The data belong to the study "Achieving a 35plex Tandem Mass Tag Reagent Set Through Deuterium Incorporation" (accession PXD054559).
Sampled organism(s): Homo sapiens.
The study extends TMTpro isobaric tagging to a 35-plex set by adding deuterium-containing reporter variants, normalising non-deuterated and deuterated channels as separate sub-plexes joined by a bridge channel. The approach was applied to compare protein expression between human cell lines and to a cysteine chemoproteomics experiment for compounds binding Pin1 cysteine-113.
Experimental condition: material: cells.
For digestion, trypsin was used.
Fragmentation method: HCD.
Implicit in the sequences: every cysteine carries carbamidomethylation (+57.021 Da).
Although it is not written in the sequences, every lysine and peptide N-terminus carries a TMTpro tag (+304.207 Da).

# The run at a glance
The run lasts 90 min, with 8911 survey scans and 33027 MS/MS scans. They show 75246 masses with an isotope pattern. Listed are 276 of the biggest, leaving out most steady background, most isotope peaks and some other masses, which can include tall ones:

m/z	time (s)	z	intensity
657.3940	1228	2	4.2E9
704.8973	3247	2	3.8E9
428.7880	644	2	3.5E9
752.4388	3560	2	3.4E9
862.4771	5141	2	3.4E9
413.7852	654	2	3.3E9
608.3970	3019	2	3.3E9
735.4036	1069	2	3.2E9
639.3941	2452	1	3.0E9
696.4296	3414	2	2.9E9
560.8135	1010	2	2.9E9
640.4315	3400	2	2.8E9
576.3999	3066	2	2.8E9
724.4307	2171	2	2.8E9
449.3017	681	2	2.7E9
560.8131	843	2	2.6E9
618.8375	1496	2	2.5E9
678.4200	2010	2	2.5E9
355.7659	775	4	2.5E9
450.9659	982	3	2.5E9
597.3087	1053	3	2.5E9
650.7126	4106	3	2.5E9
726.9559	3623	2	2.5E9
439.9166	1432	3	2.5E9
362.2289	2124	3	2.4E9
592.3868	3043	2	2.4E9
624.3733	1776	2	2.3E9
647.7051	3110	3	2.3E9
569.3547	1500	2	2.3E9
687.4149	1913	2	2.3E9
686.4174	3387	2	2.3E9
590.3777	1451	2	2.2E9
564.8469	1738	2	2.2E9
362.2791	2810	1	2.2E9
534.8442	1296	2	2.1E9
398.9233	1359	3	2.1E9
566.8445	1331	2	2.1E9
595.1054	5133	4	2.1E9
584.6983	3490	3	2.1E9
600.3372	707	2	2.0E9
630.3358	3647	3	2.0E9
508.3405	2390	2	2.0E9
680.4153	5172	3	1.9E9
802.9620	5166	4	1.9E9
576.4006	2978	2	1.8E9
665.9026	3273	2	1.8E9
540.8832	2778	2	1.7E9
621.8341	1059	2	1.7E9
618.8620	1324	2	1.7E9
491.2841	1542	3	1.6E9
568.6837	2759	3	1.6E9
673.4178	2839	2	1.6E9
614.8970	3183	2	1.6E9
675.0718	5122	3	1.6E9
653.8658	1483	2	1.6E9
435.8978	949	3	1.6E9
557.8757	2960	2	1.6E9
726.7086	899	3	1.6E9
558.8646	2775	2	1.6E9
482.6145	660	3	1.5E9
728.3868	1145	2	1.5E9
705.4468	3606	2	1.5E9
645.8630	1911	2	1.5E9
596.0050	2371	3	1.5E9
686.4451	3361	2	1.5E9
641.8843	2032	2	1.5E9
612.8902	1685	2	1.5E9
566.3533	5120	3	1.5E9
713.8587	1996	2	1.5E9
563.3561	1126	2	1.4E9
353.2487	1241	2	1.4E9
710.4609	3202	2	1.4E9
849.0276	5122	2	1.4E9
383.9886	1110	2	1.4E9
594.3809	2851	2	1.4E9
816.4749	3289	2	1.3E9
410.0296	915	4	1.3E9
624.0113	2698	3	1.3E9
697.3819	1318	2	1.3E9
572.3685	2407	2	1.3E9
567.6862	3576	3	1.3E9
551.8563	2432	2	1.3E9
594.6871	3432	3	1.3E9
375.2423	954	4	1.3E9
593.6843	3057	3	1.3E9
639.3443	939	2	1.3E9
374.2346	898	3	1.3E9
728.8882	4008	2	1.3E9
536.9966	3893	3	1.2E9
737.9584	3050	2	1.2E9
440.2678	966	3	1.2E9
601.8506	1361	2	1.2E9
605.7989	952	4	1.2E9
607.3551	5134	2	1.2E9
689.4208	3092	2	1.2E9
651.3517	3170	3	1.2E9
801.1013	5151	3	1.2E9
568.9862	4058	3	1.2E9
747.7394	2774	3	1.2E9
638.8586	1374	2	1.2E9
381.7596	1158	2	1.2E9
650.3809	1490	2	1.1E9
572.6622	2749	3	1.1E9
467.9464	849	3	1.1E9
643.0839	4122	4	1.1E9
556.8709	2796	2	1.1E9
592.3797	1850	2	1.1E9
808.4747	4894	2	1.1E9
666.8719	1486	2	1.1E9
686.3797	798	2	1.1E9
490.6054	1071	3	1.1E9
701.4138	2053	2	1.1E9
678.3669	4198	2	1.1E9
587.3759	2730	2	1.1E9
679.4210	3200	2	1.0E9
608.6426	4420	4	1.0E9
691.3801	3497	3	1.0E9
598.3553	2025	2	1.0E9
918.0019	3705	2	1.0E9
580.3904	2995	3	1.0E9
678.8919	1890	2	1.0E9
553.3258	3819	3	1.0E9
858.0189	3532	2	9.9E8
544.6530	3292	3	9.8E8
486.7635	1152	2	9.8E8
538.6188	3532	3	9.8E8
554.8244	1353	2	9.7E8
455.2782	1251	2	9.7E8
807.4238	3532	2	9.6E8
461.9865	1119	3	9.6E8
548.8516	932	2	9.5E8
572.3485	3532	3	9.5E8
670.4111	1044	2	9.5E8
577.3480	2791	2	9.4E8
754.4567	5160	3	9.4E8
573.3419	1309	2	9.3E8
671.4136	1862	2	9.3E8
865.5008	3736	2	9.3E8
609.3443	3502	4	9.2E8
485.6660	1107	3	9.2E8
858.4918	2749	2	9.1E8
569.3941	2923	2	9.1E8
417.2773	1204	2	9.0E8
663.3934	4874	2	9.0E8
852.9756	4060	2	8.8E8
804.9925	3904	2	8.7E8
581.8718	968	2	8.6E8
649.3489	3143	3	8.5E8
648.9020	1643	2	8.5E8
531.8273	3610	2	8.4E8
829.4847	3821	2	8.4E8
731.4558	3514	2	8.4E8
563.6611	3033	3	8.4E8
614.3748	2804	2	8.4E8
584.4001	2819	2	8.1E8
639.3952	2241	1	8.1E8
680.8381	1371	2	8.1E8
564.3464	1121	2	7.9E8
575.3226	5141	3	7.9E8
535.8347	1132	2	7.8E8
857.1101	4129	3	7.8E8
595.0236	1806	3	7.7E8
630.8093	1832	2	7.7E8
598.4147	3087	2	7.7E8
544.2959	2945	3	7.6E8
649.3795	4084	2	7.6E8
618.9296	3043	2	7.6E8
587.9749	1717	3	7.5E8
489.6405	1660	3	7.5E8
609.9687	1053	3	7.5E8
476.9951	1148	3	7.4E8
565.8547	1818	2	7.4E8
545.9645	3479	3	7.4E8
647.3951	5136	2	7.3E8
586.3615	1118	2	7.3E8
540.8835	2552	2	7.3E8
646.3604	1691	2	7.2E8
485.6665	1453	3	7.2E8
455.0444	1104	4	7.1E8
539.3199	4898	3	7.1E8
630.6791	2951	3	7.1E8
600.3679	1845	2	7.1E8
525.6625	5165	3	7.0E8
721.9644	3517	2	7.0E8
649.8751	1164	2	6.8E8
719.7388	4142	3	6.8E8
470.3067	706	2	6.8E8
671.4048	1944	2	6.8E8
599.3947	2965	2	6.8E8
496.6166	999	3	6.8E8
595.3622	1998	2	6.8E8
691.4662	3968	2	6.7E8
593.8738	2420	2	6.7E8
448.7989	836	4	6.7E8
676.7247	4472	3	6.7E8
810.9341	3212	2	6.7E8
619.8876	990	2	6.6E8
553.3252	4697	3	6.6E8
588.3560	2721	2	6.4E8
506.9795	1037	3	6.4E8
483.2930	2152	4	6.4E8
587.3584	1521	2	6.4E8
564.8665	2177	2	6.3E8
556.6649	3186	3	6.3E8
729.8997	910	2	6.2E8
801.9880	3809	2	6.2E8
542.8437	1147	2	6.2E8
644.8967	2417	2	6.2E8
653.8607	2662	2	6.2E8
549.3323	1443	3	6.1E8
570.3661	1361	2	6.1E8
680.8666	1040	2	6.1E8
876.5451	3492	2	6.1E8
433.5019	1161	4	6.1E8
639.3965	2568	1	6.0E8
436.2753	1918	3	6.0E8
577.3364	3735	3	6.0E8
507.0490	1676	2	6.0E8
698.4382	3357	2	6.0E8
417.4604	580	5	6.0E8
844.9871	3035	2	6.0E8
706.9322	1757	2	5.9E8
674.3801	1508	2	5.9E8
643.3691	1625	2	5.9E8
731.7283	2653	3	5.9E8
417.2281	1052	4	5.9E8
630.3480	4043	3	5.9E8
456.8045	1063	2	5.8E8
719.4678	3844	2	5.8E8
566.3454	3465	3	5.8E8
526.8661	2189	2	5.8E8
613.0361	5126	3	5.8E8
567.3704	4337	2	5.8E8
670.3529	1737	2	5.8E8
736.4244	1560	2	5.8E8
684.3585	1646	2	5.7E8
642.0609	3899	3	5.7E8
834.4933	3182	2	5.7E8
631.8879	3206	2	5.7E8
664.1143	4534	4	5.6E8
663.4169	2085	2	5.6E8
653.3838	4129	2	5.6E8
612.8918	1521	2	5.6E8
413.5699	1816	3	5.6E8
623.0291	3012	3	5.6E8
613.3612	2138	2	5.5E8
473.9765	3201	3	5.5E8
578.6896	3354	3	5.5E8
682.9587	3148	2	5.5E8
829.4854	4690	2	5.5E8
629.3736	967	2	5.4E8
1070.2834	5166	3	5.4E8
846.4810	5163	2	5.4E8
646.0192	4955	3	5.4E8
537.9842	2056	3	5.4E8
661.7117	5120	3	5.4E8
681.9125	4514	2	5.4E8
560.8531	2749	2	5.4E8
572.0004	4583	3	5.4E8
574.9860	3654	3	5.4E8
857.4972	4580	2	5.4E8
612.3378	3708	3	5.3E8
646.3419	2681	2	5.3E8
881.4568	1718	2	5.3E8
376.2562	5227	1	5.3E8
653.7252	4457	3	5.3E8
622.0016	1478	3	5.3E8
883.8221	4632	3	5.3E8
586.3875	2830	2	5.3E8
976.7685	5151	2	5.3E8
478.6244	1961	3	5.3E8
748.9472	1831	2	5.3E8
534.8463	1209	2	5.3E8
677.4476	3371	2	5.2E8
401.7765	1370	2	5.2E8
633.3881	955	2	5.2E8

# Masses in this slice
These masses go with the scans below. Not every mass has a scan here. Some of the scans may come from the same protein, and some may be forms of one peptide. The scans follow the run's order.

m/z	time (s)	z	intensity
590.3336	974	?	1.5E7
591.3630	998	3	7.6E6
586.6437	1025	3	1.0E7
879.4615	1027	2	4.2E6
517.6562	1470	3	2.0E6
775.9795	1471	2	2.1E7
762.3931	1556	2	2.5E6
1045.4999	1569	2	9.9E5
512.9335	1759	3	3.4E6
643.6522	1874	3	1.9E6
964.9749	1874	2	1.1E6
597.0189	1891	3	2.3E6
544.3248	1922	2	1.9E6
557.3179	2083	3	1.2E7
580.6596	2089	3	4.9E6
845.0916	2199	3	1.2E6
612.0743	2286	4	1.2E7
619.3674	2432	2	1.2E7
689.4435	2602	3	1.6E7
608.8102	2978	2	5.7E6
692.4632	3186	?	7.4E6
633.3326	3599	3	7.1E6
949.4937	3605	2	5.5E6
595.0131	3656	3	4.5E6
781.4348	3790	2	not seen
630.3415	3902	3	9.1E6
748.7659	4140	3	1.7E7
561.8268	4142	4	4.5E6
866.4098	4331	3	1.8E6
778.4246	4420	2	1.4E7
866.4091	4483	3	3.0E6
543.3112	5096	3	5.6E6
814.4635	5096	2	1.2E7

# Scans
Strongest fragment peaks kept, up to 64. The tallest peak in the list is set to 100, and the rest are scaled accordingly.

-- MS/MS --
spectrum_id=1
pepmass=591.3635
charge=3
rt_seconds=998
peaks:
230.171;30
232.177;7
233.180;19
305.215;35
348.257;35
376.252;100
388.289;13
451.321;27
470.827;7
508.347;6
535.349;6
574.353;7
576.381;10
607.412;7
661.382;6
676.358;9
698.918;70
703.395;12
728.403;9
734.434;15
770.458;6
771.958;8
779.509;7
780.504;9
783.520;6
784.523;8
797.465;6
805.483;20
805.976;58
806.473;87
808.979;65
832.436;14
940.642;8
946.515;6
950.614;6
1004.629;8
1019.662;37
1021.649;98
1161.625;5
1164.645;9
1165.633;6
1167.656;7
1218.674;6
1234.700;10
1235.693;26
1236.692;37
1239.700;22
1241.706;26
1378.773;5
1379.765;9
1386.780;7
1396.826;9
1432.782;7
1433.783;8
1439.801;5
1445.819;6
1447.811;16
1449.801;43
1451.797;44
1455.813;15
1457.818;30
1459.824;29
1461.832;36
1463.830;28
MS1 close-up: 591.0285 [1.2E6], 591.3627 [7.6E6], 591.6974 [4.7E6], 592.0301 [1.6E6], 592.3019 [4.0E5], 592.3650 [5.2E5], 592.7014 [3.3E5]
Rank 1: APTEEGKK
Posterior probability: 0.98
Next best: n/a
Source protein: Small ribosomal subunit protein mS29 (DAP3, P51398)
Fragment matches:
305.22: tag ion
348.26: a1
376.25: b1
451.32: y1
470.83: y3(2+)
535.35: y4(2+)
574.35: b3
661.38: b7(2+)
698.92: y7(2+)
703.40: b4
832.44: b5
940.64: y3
946.52: int PTEEGK
1396.83: y7

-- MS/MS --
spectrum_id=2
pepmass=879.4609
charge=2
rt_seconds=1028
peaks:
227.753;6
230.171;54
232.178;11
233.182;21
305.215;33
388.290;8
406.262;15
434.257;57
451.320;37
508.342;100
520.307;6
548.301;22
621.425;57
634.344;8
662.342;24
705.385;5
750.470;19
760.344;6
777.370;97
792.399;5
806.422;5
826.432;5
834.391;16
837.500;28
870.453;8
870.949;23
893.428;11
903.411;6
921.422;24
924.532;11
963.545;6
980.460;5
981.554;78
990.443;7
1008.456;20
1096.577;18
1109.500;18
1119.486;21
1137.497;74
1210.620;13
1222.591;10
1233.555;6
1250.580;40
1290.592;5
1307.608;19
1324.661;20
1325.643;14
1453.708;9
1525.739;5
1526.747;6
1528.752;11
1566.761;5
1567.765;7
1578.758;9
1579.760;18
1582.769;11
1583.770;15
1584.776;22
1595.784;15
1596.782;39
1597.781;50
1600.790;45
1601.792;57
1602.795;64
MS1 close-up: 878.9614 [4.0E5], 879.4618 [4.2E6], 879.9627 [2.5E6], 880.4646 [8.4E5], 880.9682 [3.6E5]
Rank 1: ENNDGSSEIGK
Posterior probability: 0.99
Next best: n/a
Source protein: Claspin (CLSPN, Q9HAW4)
Fragment matches:
305.22: tag ion
406.26: a1
434.26: b1
451.32: y1
508.34: y2
520.31: a2
548.30: b2
621.43: y3
634.34: a3
662.34: b3
750.47: y4
760.34: b4-NH3
777.37: b4
834.39: b5
837.50: y5
870.45: prec-H2O(2+)
870.95: prec-NH3(2+)
893.43: a6
903.41: b6-H2O
921.42: b6
924.53: y6
963.55: y7-H2O
980.46: a7
981.55: y7
990.44: b7-H2O
1008.46: b7
1096.58: y8
1109.50: a8
1119.49: b8-H2O
1137.50: b8
1210.62: y9
1222.59: a9
1233.56: b9-NH3
1250.58: b9
1307.61: b10
1324.66: y10

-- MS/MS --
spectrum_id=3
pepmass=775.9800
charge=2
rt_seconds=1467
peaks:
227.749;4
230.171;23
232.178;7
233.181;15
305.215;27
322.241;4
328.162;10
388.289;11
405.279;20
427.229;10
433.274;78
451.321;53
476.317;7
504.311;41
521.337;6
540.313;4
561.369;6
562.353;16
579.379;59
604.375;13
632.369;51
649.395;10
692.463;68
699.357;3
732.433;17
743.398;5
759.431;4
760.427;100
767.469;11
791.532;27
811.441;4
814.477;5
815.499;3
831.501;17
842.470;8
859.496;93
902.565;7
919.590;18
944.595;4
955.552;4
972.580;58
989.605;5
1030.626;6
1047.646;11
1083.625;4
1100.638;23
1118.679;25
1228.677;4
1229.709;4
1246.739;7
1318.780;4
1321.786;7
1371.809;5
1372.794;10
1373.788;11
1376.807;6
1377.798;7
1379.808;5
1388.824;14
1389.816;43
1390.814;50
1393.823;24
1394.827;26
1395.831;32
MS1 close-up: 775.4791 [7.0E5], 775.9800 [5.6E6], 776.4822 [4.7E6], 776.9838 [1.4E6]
Rank 1: QAQQVIQK
Posterior probability: 0.99
Next best: n/a
Source protein: Regulatory-associated protein of mTOR (RPTOR, Q8N122)
Fragment matches:
305.22: tag ion
328.16: int AQQ
405.28: a1
427.23: int AQQV
433.27: b1
451.32: y1
476.32: a2
504.31: b2
561.37: y2-H2O
562.35: y2-NH3
579.38: y2
604.38: a3
632.37: b3
692.46: y3
732.43: a4
743.40: b4-NH3
760.43: b4
767.47: prec-NH3(2+)
791.53: y4
831.50: a5
842.47: b5-NH3
859.50: b5
902.57: y5-NH3
919.59: y5
955.55: b6-NH3
972.58: b6
1030.63: y6-NH3
1047.65: y6
1100.64: b7
1118.68: y7

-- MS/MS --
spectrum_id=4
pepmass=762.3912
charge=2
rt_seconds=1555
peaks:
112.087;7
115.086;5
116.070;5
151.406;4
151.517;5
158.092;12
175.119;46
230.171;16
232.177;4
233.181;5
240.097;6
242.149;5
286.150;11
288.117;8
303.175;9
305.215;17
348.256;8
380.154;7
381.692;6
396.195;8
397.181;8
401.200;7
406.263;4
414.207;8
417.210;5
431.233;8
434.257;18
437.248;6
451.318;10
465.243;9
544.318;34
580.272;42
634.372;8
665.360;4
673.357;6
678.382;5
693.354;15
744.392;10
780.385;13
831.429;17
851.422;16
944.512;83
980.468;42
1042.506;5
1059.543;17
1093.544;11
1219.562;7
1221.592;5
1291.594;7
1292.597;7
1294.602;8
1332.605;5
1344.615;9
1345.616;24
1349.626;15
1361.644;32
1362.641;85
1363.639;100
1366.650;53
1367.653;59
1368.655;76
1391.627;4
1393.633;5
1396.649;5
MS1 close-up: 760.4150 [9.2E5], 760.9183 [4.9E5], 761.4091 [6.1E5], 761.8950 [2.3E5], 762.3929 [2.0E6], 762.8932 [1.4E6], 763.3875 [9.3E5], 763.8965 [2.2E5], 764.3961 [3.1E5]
Rank 1: CDISAEIQQR
Posterior probability: 0.99
Next best: n/a
Source protein: Protein PML (PML, P29590)
Fragment matches:
112.09: immonium R-NH3
158.09: y1-NH3
175.12: y1
286.15: y2-NH3
288.12: int SAE
303.18: y2
305.22: tag ion
401.20: int ISAE
414.21: y3-NH3
431.23: y3
437.25: a1
465.24: b1
544.32: y4
580.27: b2
665.36: a3
673.36: y5
693.35: b3
744.39: y6
780.39: b4
831.43: y7
851.42: b5
944.51: y8
980.47: b6
1042.51: y9-NH3
1059.54: y9
1093.54: b7
1221.59: b8

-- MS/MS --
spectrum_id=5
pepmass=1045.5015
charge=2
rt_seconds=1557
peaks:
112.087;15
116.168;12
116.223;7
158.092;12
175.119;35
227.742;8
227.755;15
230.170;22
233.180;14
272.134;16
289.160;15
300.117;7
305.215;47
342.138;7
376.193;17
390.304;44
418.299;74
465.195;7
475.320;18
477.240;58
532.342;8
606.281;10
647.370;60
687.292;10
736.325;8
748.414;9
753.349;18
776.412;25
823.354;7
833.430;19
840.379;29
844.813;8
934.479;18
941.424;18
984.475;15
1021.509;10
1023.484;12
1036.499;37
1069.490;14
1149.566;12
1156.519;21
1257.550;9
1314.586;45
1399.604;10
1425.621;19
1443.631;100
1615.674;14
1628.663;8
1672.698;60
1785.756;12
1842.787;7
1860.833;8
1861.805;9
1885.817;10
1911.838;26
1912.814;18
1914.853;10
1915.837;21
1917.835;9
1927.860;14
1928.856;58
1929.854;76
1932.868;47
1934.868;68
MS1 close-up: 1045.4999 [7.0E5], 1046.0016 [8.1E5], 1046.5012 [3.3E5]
Rank 1: LGGDEGTSQTSFETSNR
Posterior probability: 0.99
Next best: n/a
Source protein: UBX domain-containing protein 8 (UBXN8, O00124)
Fragment matches:
112.09: immonium R-NH3
158.09: y1-NH3
175.12: y1
272.13: y2-NH3
289.16: y2
305.22: tag ion
376.19: y3
390.30: a1
418.30: b1
465.20: int TSFE
475.32: b2
477.24: y4
532.34: b3
606.28: y5
647.37: b4
736.33: y6-NH3
748.41: a5
753.35: y6
776.41: b5
823.35: y7-NH3
833.43: b6
840.38: y7
934.48: b7
941.42: y8
1021.51: b8
1036.50: prec-H2O(2+)
1069.49: y9
1149.57: b9
1156.52: y10
1257.55: y11
1314.59: y12
1425.62: y13-H2O
1443.63: y13
1615.67: y15
1672.70: y16

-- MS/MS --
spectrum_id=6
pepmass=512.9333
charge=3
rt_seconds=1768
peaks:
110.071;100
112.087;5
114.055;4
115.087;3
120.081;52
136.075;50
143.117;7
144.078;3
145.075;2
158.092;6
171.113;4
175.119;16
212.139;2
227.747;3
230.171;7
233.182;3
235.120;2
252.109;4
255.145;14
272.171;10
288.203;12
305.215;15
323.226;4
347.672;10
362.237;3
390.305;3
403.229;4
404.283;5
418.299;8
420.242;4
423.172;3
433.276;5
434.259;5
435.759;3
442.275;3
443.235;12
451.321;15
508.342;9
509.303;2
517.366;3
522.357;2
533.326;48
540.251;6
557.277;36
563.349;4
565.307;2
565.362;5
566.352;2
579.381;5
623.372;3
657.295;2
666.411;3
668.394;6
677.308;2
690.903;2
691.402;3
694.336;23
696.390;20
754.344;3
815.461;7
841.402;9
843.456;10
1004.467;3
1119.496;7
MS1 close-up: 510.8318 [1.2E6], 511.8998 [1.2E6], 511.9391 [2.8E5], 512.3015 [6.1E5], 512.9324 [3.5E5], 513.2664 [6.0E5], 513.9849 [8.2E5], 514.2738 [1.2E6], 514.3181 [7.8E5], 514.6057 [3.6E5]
Rank 1: LDYFHNGNPR
Posterior probability: 0.99
Next best: n/a
Source protein: Regulatory-associated protein of mTOR (RPTOR, Q8N122)
Fragment matches:
110.07: immonium H
112.09: immonium R-NH3
120.08: immonium F
136.08: immonium Y
158.09: y1-NH3
175.12: y1
252.11: int HN
255.15: y2-NH3
272.17: y2
305.22: tag ion
347.67: y6(2+)
390.31: a1
418.30: b1
423.17: int HNGN
443.24: y4
533.33: b2
540.25: y5-NH3
557.28: y5
668.39: a3
677.31: y6-NH3
694.34: y6
696.39: b3
815.46: a4
841.40: y7
843.46: b4
1004.47: y8
1119.50: y9

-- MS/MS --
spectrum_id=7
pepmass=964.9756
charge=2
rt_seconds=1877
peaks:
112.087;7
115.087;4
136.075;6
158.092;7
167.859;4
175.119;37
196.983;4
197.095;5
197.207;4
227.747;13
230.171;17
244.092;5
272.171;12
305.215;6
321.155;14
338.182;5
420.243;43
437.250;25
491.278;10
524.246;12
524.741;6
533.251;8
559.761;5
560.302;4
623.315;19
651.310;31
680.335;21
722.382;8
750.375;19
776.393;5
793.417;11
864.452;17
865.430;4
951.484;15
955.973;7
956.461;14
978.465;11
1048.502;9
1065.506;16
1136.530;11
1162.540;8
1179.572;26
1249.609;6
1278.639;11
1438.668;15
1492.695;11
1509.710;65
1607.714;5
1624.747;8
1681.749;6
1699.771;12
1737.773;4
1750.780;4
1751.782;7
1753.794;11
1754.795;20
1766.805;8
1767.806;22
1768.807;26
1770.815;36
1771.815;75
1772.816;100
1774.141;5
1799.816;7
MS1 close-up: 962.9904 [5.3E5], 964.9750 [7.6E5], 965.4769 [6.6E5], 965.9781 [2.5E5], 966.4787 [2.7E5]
Rank 1: DACVNNSALGGEVYR
Posterior probability: 0.99
Next best: n/a
Source protein: Protein Spindly (SPDL1, Q96EA4)
Fragment matches:
112.09: immonium R-NH3
136.08: immonium Y
158.09: y1-NH3
175.12: y1
244.09: int GGE
305.22: tag ion
321.16: y2-NH3
338.18: y2
420.24: b1
437.25: y3
491.28: b2
623.32: y5
651.31: b3
680.34: y6
722.38: a4
750.38: b4
776.39: y7-NH3
793.42: y7
864.45: y8
951.48: y9
955.97: prec-H2O(2+)
956.46: prec-NH3(2+)
978.47: b6
1048.50: y10-NH3
1065.51: b7
1136.53: b8
1162.54: y11-NH3
1179.57: y11
1249.61: b9
1278.64: y12
1438.67: y13
1492.70: b12
1509.71: y14

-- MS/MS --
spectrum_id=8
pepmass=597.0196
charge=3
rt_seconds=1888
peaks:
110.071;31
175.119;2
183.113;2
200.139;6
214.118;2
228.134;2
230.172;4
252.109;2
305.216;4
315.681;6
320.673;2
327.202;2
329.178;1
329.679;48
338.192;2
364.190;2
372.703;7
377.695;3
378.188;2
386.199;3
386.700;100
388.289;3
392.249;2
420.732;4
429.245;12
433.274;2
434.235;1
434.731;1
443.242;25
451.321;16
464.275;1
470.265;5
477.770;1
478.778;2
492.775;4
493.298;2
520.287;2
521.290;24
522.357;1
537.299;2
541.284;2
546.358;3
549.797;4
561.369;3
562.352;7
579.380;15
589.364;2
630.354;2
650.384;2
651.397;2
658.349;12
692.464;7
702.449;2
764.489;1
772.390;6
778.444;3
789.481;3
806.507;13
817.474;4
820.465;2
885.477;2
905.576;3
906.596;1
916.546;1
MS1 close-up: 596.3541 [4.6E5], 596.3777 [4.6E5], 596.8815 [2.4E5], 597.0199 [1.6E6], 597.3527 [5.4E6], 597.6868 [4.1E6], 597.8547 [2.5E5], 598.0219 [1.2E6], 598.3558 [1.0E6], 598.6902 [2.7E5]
Rank 1: QLPSSHALEAK
Posterior probability: 0.90
Next best: n/a
Source protein: Solute carrier family 35 member F5 (SLC35F5, Q8WV83)
Fragment matches:
110.07: immonium H
305.22: tag ion
433.27: b1
451.32: y1
477.77: b6(2+)
522.36: y2
546.36: b2
651.40: y3
764.49: y4
789.48: a5
817.47: b5

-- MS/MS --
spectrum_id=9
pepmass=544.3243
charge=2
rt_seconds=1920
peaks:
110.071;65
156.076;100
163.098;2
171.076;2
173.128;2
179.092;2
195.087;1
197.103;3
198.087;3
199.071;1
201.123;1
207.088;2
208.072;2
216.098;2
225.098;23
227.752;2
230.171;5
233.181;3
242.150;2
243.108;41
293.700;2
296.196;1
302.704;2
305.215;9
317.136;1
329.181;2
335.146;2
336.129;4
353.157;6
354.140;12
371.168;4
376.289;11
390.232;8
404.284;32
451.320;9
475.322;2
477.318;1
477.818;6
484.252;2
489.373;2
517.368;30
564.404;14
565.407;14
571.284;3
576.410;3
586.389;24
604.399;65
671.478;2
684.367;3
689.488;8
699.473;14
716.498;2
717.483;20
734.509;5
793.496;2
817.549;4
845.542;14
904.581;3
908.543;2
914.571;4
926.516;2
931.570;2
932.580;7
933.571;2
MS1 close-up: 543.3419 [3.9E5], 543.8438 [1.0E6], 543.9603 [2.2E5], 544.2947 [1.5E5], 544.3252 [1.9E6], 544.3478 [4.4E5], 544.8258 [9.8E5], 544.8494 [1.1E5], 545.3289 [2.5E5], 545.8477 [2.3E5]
Rank 1: VLSIQSH
Posterior probability: 0.99
Next best: n/a
Source protein: Pyridoxal kinase (PDXK, O00764)
Fragment matches:
110.07: immonium H
156.08: y1
173.13: int LS-CO
198.09: int QS-H2O
201.12: int LS
216.10: int QS
225.10: y2-H2O
242.15: int IQ
243.11: y2
305.22: tag ion
329.18: int SIQ
353.16: y3-H2O
354.14: y3-NH3
371.17: y3
376.29: a1
404.28: b1
484.25: y4
489.37: a2
517.37: b2
571.28: y5
576.41: a3
586.39: b3-H2O
604.40: b3
684.37: y6
689.49: a4
699.47: b4-H2O
717.48: b4
817.55: a5
845.54: b5
904.58: a6
914.57: b6-H2O
932.58: b6

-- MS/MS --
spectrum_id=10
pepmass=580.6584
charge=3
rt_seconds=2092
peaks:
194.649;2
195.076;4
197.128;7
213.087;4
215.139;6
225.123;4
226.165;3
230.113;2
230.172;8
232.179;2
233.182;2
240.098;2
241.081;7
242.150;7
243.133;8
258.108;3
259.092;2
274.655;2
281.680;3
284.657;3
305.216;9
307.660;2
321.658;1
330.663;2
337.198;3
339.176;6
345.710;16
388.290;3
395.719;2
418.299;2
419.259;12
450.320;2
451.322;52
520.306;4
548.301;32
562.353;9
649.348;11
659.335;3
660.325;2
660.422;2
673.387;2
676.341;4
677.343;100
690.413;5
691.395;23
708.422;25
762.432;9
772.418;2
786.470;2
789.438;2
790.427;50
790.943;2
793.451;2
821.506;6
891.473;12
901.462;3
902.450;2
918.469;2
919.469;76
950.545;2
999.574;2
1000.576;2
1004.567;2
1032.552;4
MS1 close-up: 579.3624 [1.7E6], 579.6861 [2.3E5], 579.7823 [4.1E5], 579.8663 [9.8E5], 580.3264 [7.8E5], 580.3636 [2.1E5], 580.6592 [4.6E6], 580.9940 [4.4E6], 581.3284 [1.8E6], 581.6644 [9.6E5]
Rank 1: NEELEIQEK
Posterior probability: 0.99
Next best: n/a
Source protein: Claspin (CLSPN, Q9HAW4)
Fragment matches:
215.14: int EL-CO
225.12: int EL-H2O
226.17: y1(2+)
230.11: int QE-CO
240.10: int QE-H2O
241.08: int EE-H2O
242.15: int IQ
243.13: int EL
258.11: int QE
259.09: int EE
281.68: y2-H2O(2+)
305.22: tag ion
345.71: y3-H2O(2+)
419.26: b1
451.32: y1
520.31: a2
548.30: b2
562.35: y2-H2O
649.35: a3
659.34: b3-H2O
677.34: b3
690.41: y3-H2O
691.40: y3-NH3
708.42: y3
762.43: a4
772.42: b4-H2O
790.43: b4
821.51: y4
891.47: a5
901.46: b5-H2O
902.45: b5-NH3
919.47: b5
950.55: y5
1032.55: b6

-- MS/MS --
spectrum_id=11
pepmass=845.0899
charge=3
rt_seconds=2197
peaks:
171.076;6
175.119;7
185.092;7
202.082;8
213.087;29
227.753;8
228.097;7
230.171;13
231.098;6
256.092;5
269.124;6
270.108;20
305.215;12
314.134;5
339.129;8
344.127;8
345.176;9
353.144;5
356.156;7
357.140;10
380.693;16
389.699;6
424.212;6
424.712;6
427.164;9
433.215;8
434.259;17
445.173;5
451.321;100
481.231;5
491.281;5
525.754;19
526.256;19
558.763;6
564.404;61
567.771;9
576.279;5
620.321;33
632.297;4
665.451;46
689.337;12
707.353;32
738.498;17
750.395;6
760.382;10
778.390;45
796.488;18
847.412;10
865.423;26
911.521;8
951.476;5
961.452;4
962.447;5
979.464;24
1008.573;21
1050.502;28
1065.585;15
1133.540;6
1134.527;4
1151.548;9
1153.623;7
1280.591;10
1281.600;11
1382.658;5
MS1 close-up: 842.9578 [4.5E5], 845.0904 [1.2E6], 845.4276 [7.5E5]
Rank 1: EGESASNATETSGPDMTIK
Posterior probability: 0.99
Next best: n/a
Source protein: PALM2-AKAP2 fusion protein (PALM2AKAP2, Q9Y2D5)
Fragment matches:
185.09: int PD-CO
202.08: int SN
213.09: int PD
231.10: int TE
270.11: int GPD
305.22: tag ion
344.13: int PDM
357.14: int SGPD
434.26: b1
445.17: int PDMT
451.32: y1
491.28: b2
564.40: y2
620.32: b3
665.45: y3
689.34: b4-H2O
707.35: b4
750.40: a5
760.38: b5-H2O
778.39: b5
796.49: y4
847.41: b6-H2O
865.42: b6
911.52: y5
951.48: a7
961.45: b7-H2O
962.45: b7-NH3
979.46: b7
1008.57: y6
1050.50: b8
1065.59: y7
1133.54: b9-H2O
1134.53: b9-NH3
1151.55: b9
1280.59: b10
1281.60: b10+i

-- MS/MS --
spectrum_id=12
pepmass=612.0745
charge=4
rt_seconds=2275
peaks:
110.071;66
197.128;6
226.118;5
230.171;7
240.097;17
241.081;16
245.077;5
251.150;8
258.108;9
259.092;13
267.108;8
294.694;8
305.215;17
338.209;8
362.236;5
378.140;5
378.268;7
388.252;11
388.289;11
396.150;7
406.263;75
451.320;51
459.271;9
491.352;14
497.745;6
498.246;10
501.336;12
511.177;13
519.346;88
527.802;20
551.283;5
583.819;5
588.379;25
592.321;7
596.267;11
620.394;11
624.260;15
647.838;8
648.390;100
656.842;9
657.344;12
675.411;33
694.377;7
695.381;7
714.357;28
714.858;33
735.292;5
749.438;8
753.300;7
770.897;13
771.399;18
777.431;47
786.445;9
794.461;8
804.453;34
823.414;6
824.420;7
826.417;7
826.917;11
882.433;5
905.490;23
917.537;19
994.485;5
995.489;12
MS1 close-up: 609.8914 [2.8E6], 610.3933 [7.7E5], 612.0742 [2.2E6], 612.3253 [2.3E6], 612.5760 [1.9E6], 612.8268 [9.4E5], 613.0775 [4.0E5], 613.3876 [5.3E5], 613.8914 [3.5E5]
Rank 1: TIEEQLDEEHLESHK
Posterior probability: 0.99
Next best: n/a
Source protein: PALM2-AKAP2 fusion protein (PALM2AKAP2, Q9Y2D5)
Fragment matches:
110.07: immonium H
240.10: int EQ-H2O
241.08: int EE-H2O
245.08: int DE
251.15: int HL
258.11: int EQ
259.09: int EE
267.11: int EH
294.69: y2(2+)
305.22: tag ion
338.21: y3(2+)
378.14: int EEH-H2O
378.27: a1
396.15: int EEH
406.26: b1
451.32: y1
459.27: y5(2+)
491.35: a2
501.34: b2-H2O
511.18: int DEEH
519.35: b2
527.80: y6(2+)
588.38: y2
592.32: y7(2+)
620.39: a3
647.84: y8-H2O(2+)
648.39: b3
656.84: y8(2+)
657.34: y8(2+)+i
675.41: y3
714.36: y9(2+)
714.86: y9(2+)+i
749.44: a4
770.90: y10(2+)
771.40: y10(2+)+i
777.43: b4
786.45: y4-H2O
804.45: y4
826.42: y11-NH3(2+)
826.92: y11-NH3(2+)+i
905.49: b5
917.54: y5

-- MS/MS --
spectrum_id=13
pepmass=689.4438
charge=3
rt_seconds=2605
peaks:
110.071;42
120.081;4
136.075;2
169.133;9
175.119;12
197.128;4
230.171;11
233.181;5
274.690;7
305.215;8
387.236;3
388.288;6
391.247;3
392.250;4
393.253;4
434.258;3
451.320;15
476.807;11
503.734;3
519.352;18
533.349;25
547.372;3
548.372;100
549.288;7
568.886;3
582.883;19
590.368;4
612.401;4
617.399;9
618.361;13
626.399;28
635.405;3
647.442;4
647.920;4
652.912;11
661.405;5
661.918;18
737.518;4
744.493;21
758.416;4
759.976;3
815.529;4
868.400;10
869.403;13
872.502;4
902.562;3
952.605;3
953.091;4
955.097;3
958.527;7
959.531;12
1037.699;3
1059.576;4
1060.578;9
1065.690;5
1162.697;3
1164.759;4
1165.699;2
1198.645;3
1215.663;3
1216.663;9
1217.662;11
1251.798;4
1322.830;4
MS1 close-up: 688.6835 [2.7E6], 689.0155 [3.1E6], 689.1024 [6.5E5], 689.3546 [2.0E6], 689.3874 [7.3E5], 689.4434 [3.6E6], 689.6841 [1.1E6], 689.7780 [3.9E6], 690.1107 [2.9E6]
Rank 1: IQKSSGIPVKP
Posterior probability: 0.40
Next best: n/a
Source protein: Isoform 5 of Neuron navigator 1 (NAV1, Q8NEY1-5) (or a close relative), if the peptide is right
Fragment matches:
274.69: y2(2+)
305.22: tag ion
533.35: b4(2+)
548.37: y2
647.44: y3
652.91: b7-H2O(2+)
661.92: b7(2+)
744.49: y4
759.98: b9(2+)
1037.70: a4
1065.69: b4
1322.83: b7

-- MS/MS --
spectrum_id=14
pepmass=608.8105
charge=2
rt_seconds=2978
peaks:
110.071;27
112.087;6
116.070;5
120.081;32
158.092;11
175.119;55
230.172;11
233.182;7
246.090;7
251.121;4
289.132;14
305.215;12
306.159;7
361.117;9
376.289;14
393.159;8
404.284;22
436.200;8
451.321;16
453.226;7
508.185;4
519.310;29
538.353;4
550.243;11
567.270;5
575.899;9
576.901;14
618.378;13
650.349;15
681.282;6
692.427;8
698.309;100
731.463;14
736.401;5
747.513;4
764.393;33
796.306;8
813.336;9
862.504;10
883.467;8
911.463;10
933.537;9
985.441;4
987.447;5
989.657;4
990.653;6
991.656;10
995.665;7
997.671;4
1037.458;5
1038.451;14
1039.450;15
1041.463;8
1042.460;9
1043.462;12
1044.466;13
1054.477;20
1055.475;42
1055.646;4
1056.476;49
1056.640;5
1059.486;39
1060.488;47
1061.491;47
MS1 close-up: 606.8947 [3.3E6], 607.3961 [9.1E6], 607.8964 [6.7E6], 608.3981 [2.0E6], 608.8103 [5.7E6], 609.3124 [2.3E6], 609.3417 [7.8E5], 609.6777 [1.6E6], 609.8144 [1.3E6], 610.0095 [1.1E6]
Rank 1: VDMNFMR
Posterior probability: 0.99
Next best: n/a
Source protein: Sodium bicarbonate cotransporter 3 (SLC4A7, Q9Y6M7)
Fragment matches:
112.09: immonium R-NH3
120.08: immonium F
158.09: y1-NH3
175.12: y1
246.09: int MN
289.13: y2-NH3
305.22: tag ion
306.16: y2
361.12: int DMN
376.29: a1
393.16: int MNF
404.28: b1
436.20: y3-NH3
453.23: y3
508.19: int DMNF
519.31: b2
550.24: y4-NH3
567.27: y4
650.35: b3
681.28: y5-NH3
698.31: y5
736.40: a4
764.39: b4
796.31: y6-NH3
813.34: y6
883.47: a5
911.46: b5

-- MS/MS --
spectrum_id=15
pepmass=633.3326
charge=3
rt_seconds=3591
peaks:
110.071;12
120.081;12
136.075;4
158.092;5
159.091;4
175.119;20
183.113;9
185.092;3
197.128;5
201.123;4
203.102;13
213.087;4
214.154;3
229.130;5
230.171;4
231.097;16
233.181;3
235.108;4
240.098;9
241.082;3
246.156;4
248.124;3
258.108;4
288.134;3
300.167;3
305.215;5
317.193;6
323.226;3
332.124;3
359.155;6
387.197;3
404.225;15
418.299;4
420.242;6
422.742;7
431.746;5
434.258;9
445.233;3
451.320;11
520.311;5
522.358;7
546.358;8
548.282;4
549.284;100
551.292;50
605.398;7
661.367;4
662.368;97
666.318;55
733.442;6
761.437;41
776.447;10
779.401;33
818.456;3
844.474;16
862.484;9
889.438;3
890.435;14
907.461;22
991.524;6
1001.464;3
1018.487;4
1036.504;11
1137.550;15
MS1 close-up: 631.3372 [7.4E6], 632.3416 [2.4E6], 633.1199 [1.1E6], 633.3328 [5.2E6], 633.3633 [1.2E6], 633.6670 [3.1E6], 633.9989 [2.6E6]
Rank 1: EDIVTEQIDFSAAR
Posterior probability: 0.99
Next best: n/a
Source protein: PALM2-AKAP2 fusion protein (PALM2AKAP2, Q9Y2D5)
Fragment matches:
120.08: immonium F
158.09: y1-NH3
175.12: y1
183.11: int VT-H2O
201.12: int VT
203.10: int TE-CO
213.09: int TE-H2O
229.13: y2-NH3
231.10: int TE
235.11: int FS
240.10: int EQ-H2O
246.16: y2
258.11: int EQ
300.17: y3-NH3
305.22: tag ion
317.19: y3
359.16: int TEQ
387.20: y4-NH3
404.23: y4
434.26: b1
445.23: y8-H2O(2+)
549.28: b2
551.29: y5
662.37: b3
666.32: y6
733.44: a4
761.44: b4
779.40: y7
844.47: b5-H2O
862.48: b5
890.44: y8-NH3
907.46: y8
991.52: b6
1018.49: y9-H2O
1036.50: y9
1137.55: y10

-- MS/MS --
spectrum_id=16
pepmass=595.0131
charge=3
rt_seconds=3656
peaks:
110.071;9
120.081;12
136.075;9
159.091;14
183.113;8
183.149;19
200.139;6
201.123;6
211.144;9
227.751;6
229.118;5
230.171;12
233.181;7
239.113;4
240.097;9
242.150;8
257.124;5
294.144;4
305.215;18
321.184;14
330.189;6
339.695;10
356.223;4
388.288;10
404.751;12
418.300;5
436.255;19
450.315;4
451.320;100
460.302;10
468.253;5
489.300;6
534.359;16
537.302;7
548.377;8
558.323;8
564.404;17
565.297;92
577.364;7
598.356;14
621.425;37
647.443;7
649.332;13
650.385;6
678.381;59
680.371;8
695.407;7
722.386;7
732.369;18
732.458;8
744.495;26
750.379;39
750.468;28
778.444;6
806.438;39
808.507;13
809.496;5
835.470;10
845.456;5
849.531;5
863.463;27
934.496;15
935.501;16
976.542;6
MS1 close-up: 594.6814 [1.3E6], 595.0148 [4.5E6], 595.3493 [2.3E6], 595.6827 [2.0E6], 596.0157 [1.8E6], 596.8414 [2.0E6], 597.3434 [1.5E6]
Rank 1: MELQQVEGLK
Posterior probability: 0.99
Next best: n/a
Source protein: RUN and FYVE domain-containing protein 1 (RUFY1, Q96T51)
Fragment matches:
201.12: int VE-CO
229.12: int VE
242.15: int LQ
257.12: int QQ
305.22: tag ion
436.26: b1
451.32: y1
489.30: y6(2+)
537.30: a2
564.40: y2
565.30: b2
621.43: y3
650.39: a3
678.38: b3
732.46: y4-H2O
750.47: y4
778.44: a4
806.44: b4
849.53: y5
934.50: b5
935.50: b5+i

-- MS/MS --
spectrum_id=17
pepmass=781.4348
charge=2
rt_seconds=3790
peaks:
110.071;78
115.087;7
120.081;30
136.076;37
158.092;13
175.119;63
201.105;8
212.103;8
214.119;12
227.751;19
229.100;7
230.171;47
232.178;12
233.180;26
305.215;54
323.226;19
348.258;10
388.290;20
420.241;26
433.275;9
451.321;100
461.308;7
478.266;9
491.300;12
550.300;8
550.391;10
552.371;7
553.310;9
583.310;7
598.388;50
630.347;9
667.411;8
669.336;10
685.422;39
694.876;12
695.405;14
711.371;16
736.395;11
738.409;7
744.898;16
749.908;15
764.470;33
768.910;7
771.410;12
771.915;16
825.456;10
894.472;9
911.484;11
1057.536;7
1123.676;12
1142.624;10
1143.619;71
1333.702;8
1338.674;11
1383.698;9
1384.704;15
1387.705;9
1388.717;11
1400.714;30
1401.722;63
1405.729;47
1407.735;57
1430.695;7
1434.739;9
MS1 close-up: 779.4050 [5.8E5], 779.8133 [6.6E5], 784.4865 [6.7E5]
Rank 1: DYQLSYLSLR
Posterior probability: 0.90
Next best: n/a
Source protein: Sodium bicarbonate cotransporter 3 (SLC4A7, Q9Y6M7)
Fragment matches:
136.08: immonium Y
158.09: y1-NH3
175.12: y1
305.22: tag ion
420.24: b1
583.31: b2
711.37: b3
738.41: y6
911.48: b5
1057.54: b6-NH3
1142.62: y9

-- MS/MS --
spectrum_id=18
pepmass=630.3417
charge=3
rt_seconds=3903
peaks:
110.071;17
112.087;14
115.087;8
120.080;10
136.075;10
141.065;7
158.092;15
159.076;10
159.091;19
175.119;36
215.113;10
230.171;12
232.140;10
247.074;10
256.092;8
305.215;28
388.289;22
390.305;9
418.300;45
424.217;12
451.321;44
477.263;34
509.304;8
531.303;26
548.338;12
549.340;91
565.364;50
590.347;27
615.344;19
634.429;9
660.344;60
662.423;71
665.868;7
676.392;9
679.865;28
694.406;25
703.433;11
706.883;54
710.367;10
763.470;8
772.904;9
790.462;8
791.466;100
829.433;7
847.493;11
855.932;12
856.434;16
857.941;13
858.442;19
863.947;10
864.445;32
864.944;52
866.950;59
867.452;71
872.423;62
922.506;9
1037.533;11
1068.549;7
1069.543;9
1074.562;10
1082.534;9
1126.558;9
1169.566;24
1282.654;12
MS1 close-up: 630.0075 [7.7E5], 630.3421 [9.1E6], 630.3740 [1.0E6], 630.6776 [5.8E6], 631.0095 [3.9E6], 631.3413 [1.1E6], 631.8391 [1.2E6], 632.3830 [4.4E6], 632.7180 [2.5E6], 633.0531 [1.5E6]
Rank 1: GDILSARPDEWLGR
Posterior probability: 0.90
Next best: n/a
Source protein: Chondroitin sulfate glucuronyltransferase (CHPF2, Q9P2E5)
Fragment matches:
112.09: immonium R-NH3
158.09: y1-NH3
159.09: immonium W
175.12: y1
215.11: y2-NH3
232.14: y2
305.22: tag ion
477.26: b2
509.30: b7(2+)
531.30: y4
590.35: b3
615.34: b9(2+)
660.34: y5
679.87: b10(2+)
703.43: b4
706.88: y12(2+)
772.90: b11(2+)
790.46: b5
872.42: y7
1082.53: y9-NH3
1169.57: y10-NH3
1282.65: y11-NH3

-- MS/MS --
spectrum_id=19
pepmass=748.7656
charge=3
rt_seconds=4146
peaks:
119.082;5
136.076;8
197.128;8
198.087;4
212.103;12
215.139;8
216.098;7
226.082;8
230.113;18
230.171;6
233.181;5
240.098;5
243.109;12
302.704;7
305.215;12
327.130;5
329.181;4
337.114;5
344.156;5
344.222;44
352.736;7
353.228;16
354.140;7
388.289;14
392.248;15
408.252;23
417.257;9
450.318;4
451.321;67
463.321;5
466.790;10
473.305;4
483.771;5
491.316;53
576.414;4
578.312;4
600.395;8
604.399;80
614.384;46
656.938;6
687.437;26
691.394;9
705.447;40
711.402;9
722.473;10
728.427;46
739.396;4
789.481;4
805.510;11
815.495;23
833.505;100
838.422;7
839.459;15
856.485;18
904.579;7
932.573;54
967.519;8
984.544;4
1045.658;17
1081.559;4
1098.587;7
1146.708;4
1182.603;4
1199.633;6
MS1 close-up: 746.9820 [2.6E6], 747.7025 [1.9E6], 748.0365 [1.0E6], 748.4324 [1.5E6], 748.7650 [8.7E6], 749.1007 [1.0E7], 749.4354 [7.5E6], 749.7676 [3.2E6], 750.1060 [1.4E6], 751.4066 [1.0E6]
Rank 1: SVLTQVLTNQQNYK
Posterior probability: 0.99
Next best: n/a
Source protein: E3 ubiquitin-protein ligase UBR3 (UBR3, Q6ZT12)
Fragment matches:
136.08: immonium Y
197.13: int LT-H2O
198.09: int TN-H2O
212.10: int TQ-H2O
215.14: int LT
216.10: int TN
230.11: int TQ
243.11: int NQ
305.22: tag ion
329.18: int TQV
344.16: int TNQ
392.25: b1
451.32: y1
463.32: a2
473.31: b2-H2O
491.32: b2
604.40: b3
614.38: y2
687.44: b4-H2O
705.45: b4
711.40: y3-NH3
728.43: y3
805.51: a5
815.50: b5-H2O
833.51: b5
839.46: y4-NH3
856.49: y4
904.58: a6
932.57: b6
967.52: y5-NH3
984.54: y5
1045.66: b7
1081.56: y6-NH3
1098.59: y6
1146.71: b8
1182.60: y7-NH3
1199.63: y7

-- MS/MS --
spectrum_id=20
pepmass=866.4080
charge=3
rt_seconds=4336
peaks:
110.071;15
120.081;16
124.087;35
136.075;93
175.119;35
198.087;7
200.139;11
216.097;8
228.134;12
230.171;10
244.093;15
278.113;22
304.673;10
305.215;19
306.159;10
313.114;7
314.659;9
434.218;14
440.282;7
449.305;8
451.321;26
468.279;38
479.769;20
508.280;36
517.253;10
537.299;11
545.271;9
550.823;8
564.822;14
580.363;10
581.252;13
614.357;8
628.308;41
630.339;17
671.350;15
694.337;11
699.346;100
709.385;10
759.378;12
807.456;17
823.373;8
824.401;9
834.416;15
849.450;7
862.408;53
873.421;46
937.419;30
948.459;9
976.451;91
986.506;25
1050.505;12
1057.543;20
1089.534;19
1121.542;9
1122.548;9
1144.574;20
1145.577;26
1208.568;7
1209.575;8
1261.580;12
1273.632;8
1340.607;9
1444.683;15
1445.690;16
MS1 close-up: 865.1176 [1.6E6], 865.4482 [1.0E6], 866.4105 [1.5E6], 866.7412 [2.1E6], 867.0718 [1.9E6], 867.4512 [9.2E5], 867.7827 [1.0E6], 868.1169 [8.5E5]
Rank 1: YCAYNIGDQSAINELM(ox)QMR
Posterior probability: 0.99
Next best: n/a
Source protein: Signal recognition particle subunit SRP68 (SRP68, Q9UHB9)
Fragment matches:
136.08: immonium Y
175.12: y1
198.09: int QS-H2O
200.14: int NI-CO
216.10: int QS
228.13: int NI
244.09: int DQ
278.11: int YN
305.22: tag ion
306.16: y2
434.22: y3
440.28: a1
468.28: b1
517.25: y4-CH4SO
581.25: y4
628.31: b2
630.34: y5-CH4SO
671.35: a3
694.34: y5
699.35: b3
759.38: y6-CH4SO
823.37: y6
834.42: a4
862.41: b4
873.42: y7-CH4SO
937.42: y7
948.46: a5
976.45: b5
986.51: y8-CH4SO
1050.51: y8
1057.54: y9-CH4SO
1089.53: b6
1121.54: y9
1122.55: y9+i
1144.57: y10-CH4SO
1145.58: y10-CH4SO+i
1208.57: y10
1209.58: y10+i
1261.58: b8
1444.68: y13-CH4SO
1445.69: y13-CH4SO+i

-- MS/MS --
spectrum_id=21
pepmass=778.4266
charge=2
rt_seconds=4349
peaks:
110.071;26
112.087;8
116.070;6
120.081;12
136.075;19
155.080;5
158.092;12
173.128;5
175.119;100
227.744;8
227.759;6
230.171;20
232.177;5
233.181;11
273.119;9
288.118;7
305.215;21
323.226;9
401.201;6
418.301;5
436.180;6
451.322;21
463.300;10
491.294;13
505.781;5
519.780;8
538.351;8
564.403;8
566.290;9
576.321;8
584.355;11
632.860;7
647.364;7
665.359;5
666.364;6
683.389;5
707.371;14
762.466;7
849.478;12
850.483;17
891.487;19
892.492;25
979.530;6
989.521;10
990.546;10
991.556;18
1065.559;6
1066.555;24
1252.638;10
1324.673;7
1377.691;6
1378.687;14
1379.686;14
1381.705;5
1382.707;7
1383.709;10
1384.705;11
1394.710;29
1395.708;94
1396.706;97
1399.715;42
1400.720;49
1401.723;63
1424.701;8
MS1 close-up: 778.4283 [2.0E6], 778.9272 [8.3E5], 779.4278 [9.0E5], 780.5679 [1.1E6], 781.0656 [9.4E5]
Rank 1: WSEALVLYDR
Posterior probability: 0.99
Next best: n/a
Source protein: Signal recognition particle subunit SRP68 (SRP68, Q9UHB9)
Fragment matches:
112.09: immonium R-NH3
136.08: immonium Y
158.09: y1-NH3
175.12: y1
273.12: y2-NH3
288.12: int SEA
305.22: tag ion
401.20: int SEAL
436.18: y3-NH3
463.30: a1
491.29: b1
566.29: y4
665.36: y5
707.37: b3
849.48: y7
891.49: b5
990.55: b6
1065.56: y9
1381.71: b9
1382.71: b9+i
1383.71: b9+2i
1384.71: b9+3i

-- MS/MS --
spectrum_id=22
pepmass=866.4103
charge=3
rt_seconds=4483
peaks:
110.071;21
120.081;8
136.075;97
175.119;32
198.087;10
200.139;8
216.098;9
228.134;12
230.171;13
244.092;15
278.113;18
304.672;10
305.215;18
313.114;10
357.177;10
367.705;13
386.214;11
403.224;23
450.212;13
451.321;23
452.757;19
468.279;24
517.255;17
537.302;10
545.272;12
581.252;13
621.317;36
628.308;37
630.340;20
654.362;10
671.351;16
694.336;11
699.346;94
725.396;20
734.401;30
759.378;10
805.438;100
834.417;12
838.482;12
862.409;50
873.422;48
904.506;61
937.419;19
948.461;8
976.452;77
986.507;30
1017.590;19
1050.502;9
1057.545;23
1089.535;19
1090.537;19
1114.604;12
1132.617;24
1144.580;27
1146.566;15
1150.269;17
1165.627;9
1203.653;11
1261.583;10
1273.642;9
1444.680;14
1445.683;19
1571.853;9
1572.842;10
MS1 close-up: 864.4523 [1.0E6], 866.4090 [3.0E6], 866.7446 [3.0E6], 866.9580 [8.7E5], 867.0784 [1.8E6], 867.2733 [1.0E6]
The same precursor as scan 20, but 2 min later. A modification may sit on another residue here, which would move the fragments between the two sites. Recurring here: that scan's b5, b6, b8, y1, y4, y5, y7 and y8.
Rank 1: YCAYNIGDQSAINELMQM(ox)R
Posterior probability: 0.95
Next best: n/a
Source protein: Signal recognition particle subunit SRP68 (SRP68, Q9UHB9)
Fragment matches:
136.08: immonium Y
175.12: y1
305.22: tag ion
357.18: int INE
386.21: y3-CH4SO
450.21: y3
468.28: b1
517.26: y4-CH4SO
581.25: y4
628.31: b2
630.34: y5-CH4SO
671.35: a3
694.34: y5
699.35: b3
759.38: y6-CH4SO
834.42: a4
862.41: b4
873.42: y7-CH4SO
937.42: y7
948.46: a5
976.45: b5
986.51: y8-CH4SO
1050.50: y8
1057.55: y9-CH4SO
1089.54: b6
1090.54: b6+i
1144.58: y10-CH4SO
1146.57: b7
1261.58: b8
1444.68: y13-CH4SO
1445.68: y13-CH4SO+i

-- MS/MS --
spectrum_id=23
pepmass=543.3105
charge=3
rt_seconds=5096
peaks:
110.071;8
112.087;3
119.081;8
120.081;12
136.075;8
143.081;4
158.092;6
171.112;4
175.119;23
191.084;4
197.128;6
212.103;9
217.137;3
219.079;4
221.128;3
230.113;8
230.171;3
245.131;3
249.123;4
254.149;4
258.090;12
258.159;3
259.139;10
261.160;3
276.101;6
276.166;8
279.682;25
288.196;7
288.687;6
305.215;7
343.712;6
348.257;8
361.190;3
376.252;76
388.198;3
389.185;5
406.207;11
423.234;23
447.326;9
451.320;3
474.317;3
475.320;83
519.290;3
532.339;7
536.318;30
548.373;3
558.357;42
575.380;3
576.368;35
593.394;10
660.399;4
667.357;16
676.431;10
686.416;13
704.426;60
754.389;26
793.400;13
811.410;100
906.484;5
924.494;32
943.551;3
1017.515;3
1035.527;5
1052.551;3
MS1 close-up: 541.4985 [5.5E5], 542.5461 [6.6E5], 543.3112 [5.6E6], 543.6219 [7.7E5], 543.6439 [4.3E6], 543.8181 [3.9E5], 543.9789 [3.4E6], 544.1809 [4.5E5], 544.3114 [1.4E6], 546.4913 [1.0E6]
Rank 1: AVTQLGSMLFTR
Posterior probability: 0.99
Next best: n/a
Source protein: O-phosphoseryl-tRNA(Sec) selenium transferase (SEPSECS, Q9HD40)
Fragment matches:
112.09: immonium R-NH3
120.08: immonium F
158.09: y1-NH3
171.11: int LG
175.12: y1
191.08: int SM-CO
212.10: int TQ-H2O
217.14: int ML-CO
219.08: int SM
221.13: int FT-CO
230.11: int TQ
245.13: int ML
249.12: int FT
258.09: int GSM-H2O
258.16: y2-H2O
259.14: y2-NH3
261.16: int LF
276.10: int GSM
276.17: y2
305.22: tag ion
348.26: a1
376.25: b1
389.19: int LGSM
406.21: y7(2+)
423.23: y3
447.33: a2
475.32: b2
519.29: y4-NH3
536.32: y4
548.37: a3
558.36: b3-H2O
576.37: b3
667.36: y5
676.43: a4
686.42: b4-H2O
704.43: b4
754.39: y6
793.40: y7-H2O
811.41: y7
906.48: y8-H2O
924.49: y8
943.55: b7-H2O
1035.53: y9-NH3
1052.55: y9

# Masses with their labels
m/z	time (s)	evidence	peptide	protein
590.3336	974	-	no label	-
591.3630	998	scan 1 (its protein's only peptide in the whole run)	APTEEGKK	DAP3 (rests on one peptide)
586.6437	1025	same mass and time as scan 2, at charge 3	ENNDGSSEIGK	CLSPN
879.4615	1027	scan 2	ENNDGSSEIGK	CLSPN
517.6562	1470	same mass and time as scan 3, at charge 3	QAQQVIQK	RPTOR
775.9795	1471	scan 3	QAQQVIQK	RPTOR
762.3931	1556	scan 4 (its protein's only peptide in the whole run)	CDISAEIQQR	PML (rests on one peptide)
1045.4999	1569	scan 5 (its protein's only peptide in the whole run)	LGGDEGTSQTSFETSNR	UBXN8 (rests on one peptide)
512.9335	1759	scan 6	LDYFHNGNPR	RPTOR
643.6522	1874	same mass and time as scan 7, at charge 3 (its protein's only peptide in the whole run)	DACVNNSALGGEVYR	SPDL1 (rests on one peptide)
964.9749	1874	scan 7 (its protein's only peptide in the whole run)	DACVNNSALGGEVYR	SPDL1 (rests on one peptide)
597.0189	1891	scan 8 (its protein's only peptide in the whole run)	QLPSSHALEAK	SLC35F5 (rests on one peptide)
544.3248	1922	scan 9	VLSIQSH	PDXK
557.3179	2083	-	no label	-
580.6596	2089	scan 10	NEELEIQEK	CLSPN
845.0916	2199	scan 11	EGESASNATETSGPDMTIK	PALM2AKAP2
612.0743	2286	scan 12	TIEEQLDEEHLESHK	PALM2AKAP2
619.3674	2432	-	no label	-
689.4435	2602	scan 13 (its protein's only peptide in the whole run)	IQKSSGIPVKP (only a guess)	NAV1 (or a close relative), if the peptide is right (rests on one peptide)
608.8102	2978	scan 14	VDMNFMR	SLC4A7
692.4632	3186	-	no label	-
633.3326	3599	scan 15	EDIVTEQIDFSAAR	PALM2AKAP2
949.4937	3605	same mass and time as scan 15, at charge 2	EDIVTEQIDFSAAR	PALM2AKAP2
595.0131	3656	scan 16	MELQQVEGLK	RUFY1
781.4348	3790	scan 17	DYQLSYLSLR	SLC4A7
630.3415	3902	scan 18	GDILSARPDEWLGR	CHPF2
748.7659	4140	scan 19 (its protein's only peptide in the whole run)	SVLTQVLTNQQNYK	UBR3 (rests on one peptide)
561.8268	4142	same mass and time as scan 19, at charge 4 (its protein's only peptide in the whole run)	SVLTQVLTNQQNYK	UBR3 (rests on one peptide)
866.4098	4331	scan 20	YCAYNIGDQSAINELM(ox)QMR	SRP68
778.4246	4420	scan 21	WSEALVLYDR	SRP68
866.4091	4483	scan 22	YCAYNIGDQSAINELMQM(ox)R	SRP68
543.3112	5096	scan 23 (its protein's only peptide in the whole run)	AVTQLGSMLFTR	SEPSECS (rests on one peptide)
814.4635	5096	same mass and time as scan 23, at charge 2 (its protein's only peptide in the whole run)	AVTQLGSMLFTR	SEPSECS (rests on one peptide)

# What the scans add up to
- Scans 2 and 10: 2 peptides of Claspin (CLSPN, Q9HAW4). These scans cover residues 404-412 and 698-708 of its 1339 residues.
- Scans 3 and 6: 2 peptides of Regulatory-associated protein of mTOR (RPTOR, Q8N122). These scans cover residues 1001-1008 and 1057-1066 of its 1335 residues.
- Scans 11, 12 and 15: 3 peptides of PALM2-AKAP2 fusion protein (PALM2AKAP2, Q9Y2D5). These scans cover residues 176-194, 480-494 and 545-558 of its 1103 residues.
- Scans 14 and 17: 2 peptides of Sodium bicarbonate cotransporter 3 (SLC4A7, Q9Y6M7). These scans cover residues 414-420 and 684-693 of its 1214 residues.
- Scans 20, 21 and 22: 2 peptides of Signal recognition particle subunit SRP68 (SRP68, Q9UHB9). These scans cover residues 246-264 and 479-488 of its 627 residues.